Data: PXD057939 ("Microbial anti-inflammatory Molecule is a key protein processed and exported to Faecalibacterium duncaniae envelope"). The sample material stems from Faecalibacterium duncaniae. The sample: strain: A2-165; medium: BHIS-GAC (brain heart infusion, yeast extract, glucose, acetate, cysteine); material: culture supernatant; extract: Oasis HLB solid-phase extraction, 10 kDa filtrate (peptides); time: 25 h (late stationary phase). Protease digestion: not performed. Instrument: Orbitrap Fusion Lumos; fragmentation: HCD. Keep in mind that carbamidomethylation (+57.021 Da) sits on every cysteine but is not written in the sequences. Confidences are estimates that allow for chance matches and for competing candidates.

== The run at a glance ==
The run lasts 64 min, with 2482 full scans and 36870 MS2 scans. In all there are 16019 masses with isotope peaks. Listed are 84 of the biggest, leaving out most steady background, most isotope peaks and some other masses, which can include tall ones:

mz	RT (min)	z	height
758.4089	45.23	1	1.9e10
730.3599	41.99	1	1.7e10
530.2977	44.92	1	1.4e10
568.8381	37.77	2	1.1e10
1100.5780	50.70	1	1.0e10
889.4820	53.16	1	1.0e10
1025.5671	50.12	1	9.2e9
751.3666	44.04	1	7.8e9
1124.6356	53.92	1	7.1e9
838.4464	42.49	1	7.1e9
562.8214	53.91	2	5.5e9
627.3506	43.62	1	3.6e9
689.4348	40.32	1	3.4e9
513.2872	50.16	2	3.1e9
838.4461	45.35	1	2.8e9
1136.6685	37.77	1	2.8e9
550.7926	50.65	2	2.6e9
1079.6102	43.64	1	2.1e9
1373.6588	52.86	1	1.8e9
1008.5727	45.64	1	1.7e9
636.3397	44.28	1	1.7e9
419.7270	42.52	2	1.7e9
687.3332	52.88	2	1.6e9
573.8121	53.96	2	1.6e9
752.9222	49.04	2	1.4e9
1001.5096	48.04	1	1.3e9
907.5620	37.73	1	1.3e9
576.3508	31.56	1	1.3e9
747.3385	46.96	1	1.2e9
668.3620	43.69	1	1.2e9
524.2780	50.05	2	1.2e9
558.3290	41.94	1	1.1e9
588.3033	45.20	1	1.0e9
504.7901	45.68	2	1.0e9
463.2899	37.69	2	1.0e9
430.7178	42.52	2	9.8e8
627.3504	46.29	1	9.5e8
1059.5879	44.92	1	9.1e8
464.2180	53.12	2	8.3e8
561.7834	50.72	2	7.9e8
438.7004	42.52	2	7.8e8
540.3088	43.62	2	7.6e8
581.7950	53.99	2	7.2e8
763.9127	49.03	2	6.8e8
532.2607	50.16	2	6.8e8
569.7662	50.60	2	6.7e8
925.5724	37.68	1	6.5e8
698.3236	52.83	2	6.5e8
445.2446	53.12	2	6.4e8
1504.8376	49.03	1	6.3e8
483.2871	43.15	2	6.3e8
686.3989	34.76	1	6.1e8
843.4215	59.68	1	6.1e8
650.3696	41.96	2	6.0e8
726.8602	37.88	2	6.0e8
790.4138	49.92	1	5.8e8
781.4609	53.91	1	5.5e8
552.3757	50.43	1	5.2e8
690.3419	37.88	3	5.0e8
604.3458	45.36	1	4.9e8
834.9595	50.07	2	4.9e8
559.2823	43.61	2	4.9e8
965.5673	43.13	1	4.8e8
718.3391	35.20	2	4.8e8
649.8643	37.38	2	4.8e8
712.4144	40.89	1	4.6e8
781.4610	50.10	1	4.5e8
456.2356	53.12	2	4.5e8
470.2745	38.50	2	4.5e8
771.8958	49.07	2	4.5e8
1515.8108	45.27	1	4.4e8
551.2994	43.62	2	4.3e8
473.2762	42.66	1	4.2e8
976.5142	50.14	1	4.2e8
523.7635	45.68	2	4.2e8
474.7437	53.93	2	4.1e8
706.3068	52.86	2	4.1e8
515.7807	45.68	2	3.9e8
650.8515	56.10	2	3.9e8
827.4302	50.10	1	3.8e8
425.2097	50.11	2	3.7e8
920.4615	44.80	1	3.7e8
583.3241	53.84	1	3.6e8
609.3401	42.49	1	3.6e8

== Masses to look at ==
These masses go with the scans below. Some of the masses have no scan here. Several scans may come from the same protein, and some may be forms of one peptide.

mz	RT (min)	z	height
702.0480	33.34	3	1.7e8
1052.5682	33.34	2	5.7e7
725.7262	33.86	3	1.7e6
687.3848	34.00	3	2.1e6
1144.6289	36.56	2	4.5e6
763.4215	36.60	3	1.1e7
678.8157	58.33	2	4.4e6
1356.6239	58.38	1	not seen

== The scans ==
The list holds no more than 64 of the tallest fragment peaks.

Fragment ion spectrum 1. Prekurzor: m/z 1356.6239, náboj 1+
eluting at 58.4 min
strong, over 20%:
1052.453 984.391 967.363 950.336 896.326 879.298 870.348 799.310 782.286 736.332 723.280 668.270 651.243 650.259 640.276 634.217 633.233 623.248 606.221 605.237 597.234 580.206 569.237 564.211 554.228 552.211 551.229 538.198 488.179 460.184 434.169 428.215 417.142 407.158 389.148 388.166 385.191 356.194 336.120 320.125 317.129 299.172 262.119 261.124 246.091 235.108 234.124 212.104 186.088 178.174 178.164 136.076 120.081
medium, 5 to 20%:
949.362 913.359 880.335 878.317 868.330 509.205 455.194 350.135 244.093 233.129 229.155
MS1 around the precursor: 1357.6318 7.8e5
Shortlist:
#1 NFGDYAMNALGIA [almost certain]
Source protein: Microbial anti-inflammatory molecule (FAEPRAA2165_01342, C7H4X2)
Identified fragments:
  651.243 b6-NH3
  967.363 b9-NH3
  317.129 int AMN
  434.169 b4
  984.391 b9
  668.270 b6
  388.166 int AMNA
  262.119 b2
  782.286 b7-NH3
  407.158 int GDYA
  136.076 immonium Y
  896.326 b8-NH3
  799.310 b7
  234.124 a2
  356.194 int NALG
  320.125 int FGD
  569.237 a5
  120.081 immonium F
  650.259 b6-H2O
  299.172 int NAL
  336.120 int GDY
  640.276 a6
  597.234 b5
  350.135 int DYA
  913.359 b8

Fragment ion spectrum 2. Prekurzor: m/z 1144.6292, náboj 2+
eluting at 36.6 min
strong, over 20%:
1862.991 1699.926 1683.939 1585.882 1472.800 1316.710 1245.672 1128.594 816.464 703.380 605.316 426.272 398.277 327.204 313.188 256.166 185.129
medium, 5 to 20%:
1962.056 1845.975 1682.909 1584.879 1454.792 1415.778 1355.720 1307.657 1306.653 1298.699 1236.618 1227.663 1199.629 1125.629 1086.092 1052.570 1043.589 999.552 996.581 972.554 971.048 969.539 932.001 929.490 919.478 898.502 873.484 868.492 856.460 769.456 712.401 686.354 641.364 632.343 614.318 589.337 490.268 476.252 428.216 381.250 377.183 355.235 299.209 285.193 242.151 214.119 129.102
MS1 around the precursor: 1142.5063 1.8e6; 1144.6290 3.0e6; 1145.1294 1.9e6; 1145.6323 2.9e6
Shortlist:
#1 IAAAVYNLGVAPTKNTVKETEV [almost certain]
Source protein: Microbial anti-inflammatory molecule (FAEPRAA2165_01342, C7H4X2)
Identified fragments:
  1472.800 y14
  1245.672 y11
  1316.710 y12
  327.204 b4
  1862.991 y17
  256.166 b3
  605.316 y5
  1699.926 y16
  313.188 int AAAV
  426.272 b5
  1585.882 y15
  703.380 b7
  1683.939 b17
  816.464 b8
  185.129 b2
  398.277 a5
  1415.778 y13
  641.364 int PTKNTV
  686.354 b7-NH3
  299.209 a4
  1227.663 y11-H2O
  214.119 int AAA
  589.337 b6
  1454.792 y14-H2O
  1298.699 y12-H2O
  971.048 b19^2+
  972.554 b10
  490.268 int VYNL
  919.478 y8
  873.484 b9
  856.460 b9-NH3
  1043.589 b11
  377.183 int VYN
  1962.056 y18
  932.001 y17^2+
  1584.879 b16
  1682.909 y16-NH3
  242.151 int AAV
  1845.975 y17-NH3
  1052.570 y20^2+
  1086.092 b21^2+

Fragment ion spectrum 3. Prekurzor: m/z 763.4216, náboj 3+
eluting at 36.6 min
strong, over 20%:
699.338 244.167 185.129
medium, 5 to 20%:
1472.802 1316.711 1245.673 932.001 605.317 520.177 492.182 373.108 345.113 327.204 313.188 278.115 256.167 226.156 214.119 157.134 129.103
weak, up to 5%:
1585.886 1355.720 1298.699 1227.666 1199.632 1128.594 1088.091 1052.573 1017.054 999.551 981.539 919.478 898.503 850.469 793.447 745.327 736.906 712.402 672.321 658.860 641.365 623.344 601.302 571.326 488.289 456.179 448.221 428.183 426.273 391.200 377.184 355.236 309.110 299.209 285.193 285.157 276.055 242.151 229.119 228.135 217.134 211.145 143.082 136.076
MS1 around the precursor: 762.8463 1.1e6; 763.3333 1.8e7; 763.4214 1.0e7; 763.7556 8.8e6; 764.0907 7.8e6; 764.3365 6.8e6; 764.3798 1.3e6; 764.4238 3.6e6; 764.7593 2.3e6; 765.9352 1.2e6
The same neutral mass as scan 2, at another charge and at about the same time. Shared peaks include scan 2's y5, y8, y11, y12, y14, y15, y17^2+ and y20^2+.
Shortlist:
#1 IAAAVYNLGVAPTKNTVKETEV [almost certain]
Source protein: Microbial anti-inflammatory molecule (FAEPRAA2165_01342, C7H4X2)
Identified fragments:
  185.129 b2
  256.167 b3
  157.134 a2
  1245.673 y11
  1316.711 y12
  327.204 b4
  932.001 y17^2+
  1472.802 y14
  605.317 y5
  313.188 int AAAV
  214.119 int AAA
  242.151 int AAV
  136.076 immonium Y
  736.906 y14^2+
  377.184 int VYN
  1052.573 y20^2+
  981.539 y18^2+
  299.209 a4
  623.344 y11^2+
  850.469 y16^2+
  641.365 int PTKNTV
  448.221 int AVYN
  228.135 int GVA
  1227.666 y11-H2O
  1088.091 y21^2+
  793.447 y15^2+
  1017.054 y19^2+
  1298.699 y12-H2O
  285.157 int NLG
  658.860 y12^2+
  391.200 int YNL
  919.478 y8
  1585.886 y15
  229.119 y2-H2O
  426.273 b5
  571.326 b6-H2O

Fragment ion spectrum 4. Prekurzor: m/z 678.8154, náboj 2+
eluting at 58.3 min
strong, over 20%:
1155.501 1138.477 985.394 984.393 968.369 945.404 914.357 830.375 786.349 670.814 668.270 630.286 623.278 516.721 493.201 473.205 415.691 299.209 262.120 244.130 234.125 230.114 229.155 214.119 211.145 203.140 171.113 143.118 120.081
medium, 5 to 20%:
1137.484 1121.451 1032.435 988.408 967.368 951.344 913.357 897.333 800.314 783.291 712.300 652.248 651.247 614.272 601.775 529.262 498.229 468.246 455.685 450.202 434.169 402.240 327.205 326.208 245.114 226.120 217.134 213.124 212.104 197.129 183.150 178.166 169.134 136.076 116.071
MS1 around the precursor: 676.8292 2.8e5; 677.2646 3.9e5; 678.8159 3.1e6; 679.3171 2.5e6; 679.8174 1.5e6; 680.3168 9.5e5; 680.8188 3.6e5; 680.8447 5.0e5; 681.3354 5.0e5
Same neutral mass as scan 1, in a different charge state and at about the same time. Shared peaks include scan 1's b2, b4, b6, b8 and b9.
Shortlist:
#1 NFGDYAMNALGIA [almost certain]
Source protein: Microbial anti-inflammatory molecule (FAEPRAA2165_01342, C7H4X2)
Identified fragments:
  234.125 a2
  203.140 y2
  262.120 b2
  120.081 immonium F
  984.393 b9
  668.270 b6
  136.076 immonium Y
  967.368 b9-NH3
  434.169 b4
  651.247 b6-NH3
  913.357 b8

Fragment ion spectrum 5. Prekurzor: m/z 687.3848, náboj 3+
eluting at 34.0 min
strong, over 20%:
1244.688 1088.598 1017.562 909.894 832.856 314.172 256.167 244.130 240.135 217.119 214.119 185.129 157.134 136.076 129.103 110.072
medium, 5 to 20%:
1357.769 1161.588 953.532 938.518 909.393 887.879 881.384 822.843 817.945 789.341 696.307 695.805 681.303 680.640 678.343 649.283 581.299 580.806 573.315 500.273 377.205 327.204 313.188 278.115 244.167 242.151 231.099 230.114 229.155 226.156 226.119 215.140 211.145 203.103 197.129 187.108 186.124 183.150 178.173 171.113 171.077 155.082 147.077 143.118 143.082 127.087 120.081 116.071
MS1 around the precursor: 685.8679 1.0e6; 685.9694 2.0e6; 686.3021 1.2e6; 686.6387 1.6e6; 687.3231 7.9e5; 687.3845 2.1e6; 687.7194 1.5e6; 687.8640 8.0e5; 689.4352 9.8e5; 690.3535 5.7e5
Compared with scan 3, the neutral mass is about 228.11 Da lighter. Shared peaks include scan 3's b2, b3 and b4. Shifted by that mass: that scan's y5 to 377.205 (y3 here), y11 to 1017.562 (y9 here), y12 to 1088.598 (y10 here), y14 to 1244.688 (y12 here), y15 to 1357.769 (y13 here).
Shortlist:
#1 IAAAVYNLGVAPTKNTVKET [highly likely]
Source protein: Microbial anti-inflammatory molecule (FAEPRAA2165_01342, C7H4X2)
Identified fragments:
  185.129 b2
  1017.562 y9
  136.076 immonium Y
  1244.688 y12
  1088.598 y10
  157.134 a2
  256.167 b3
  214.119 int AAA
  327.204 b4
  817.945 y15^2+
  938.518 y18^2+
  313.188 int AAAV
  377.205 y3
  1357.769 y13
  242.151 int AAV
  231.099 y2-H2O

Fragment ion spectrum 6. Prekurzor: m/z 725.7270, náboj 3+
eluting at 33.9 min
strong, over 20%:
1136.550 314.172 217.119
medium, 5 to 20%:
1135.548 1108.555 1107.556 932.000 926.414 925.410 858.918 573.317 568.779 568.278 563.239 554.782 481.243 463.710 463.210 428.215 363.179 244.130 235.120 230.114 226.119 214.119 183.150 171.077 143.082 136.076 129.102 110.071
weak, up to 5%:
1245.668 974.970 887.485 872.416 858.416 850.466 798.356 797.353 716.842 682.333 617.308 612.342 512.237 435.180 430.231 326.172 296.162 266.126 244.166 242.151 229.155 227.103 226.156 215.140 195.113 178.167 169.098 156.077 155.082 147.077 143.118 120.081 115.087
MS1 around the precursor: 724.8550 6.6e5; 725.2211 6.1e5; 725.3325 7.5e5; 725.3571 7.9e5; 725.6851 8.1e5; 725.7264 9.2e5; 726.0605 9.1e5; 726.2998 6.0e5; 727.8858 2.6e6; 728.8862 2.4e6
Against scan 3, this peptide measures about 113.08 Da lighter. Shared peaks include that scan's y11, y16^2+ and y17^2+. Moved by the same mass: that scan's b3 to 143.082 (b2 here), b4 to 214.119 (b3 here).
Shortlist:
#1 AAAVYNLGVAPTKNTVKETEV [highly likely]
Source protein: Microbial anti-inflammatory molecule (FAEPRAA2165_01342, C7H4X2)
Identified fragments:
  214.119 b3
  143.082 b2
  136.076 immonium Y
  932.000 y17^2+
  1245.668 y11
  115.087 a2
  850.466 y16^2+

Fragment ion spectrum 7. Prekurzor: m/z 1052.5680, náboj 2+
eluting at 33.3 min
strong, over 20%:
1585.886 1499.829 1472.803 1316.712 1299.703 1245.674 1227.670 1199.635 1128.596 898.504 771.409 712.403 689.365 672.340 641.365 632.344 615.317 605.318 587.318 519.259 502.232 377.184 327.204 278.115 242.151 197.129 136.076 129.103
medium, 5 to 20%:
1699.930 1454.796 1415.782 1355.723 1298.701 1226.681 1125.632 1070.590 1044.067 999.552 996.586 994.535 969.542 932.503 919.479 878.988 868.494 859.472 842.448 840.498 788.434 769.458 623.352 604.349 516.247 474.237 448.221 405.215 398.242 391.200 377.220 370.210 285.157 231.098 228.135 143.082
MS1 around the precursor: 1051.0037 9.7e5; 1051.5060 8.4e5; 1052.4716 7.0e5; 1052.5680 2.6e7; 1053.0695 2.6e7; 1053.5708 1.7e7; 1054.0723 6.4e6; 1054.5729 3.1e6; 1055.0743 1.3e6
Against scan 3, this peptide measures about 184.12 Da lighter. The peaks in common include that scan's y5, y8, y11, y12, y14 and y15. Moved by the same mass: that scan's b4 to 143.082 (b2 here), b5 to 242.151 (b3 here).
Shortlist:
#1 AAVYNLGVAPTKNTVKETEV [almost certain]
Source protein: Microbial anti-inflammatory molecule (FAEPRAA2165_01342, C7H4X2)
Identified fragments:
  1245.674 y11
  242.151 b3
  1472.803 y14
  1316.712 y12
  605.318 y5
  278.115 int YN
  632.344 b6
  641.365 int PTKNTV
  672.340 b7-NH3
  519.259 b5
  502.232 b5-NH3
  136.076 immonium Y
  1227.670 y11-H2O
  377.184 int VYN
  327.204 int PTK
  689.365 b7
  1499.829 b15
  771.409 b8-NH3
  1585.886 y15
  1299.703 b13
  615.317 b6-NH3
  1699.930 y16
  143.082 b2
  405.215 b4
  788.434 b8
  448.221 int AVYN
  1298.701 y12-H2O
  878.988 b17^2+
  1415.782 y13
  228.135 int NL
  377.220 a4
  391.200 int YNL
  919.479 y8
  1454.796 y14-H2O
  231.098 int ET
  842.448 b9-NH3
  859.472 b9
  1044.067 precursor-NH3^2+
  285.157 int NLG
  604.349 a6
  398.242 int APTK

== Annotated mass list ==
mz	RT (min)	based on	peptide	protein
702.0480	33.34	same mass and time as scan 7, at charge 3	AAVYNLGVAPTKNTVKETEV	FAEPRAA2165_01342
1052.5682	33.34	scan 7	AAVYNLGVAPTKNTVKETEV	FAEPRAA2165_01342
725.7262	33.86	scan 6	AAAVYNLGVAPTKNTVKETEV	FAEPRAA2165_01342
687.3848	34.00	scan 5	IAAAVYNLGVAPTKNTVKET	FAEPRAA2165_01342
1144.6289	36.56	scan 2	IAAAVYNLGVAPTKNTVKETEV	FAEPRAA2165_01342
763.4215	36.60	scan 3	IAAAVYNLGVAPTKNTVKETEV	FAEPRAA2165_01342
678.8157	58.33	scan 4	NFGDYAMNALGIA	FAEPRAA2165_01342
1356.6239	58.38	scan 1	NFGDYAMNALGIA	FAEPRAA2165_01342

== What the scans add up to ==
- Scans 1, 2, 3, 4, 5, 6 and 7: 5 peptides of Microbial anti-inflammatory molecule (FAEPRAA2165_01342, C7H4X2). These scans cover residues 99-131 of its 135 residues.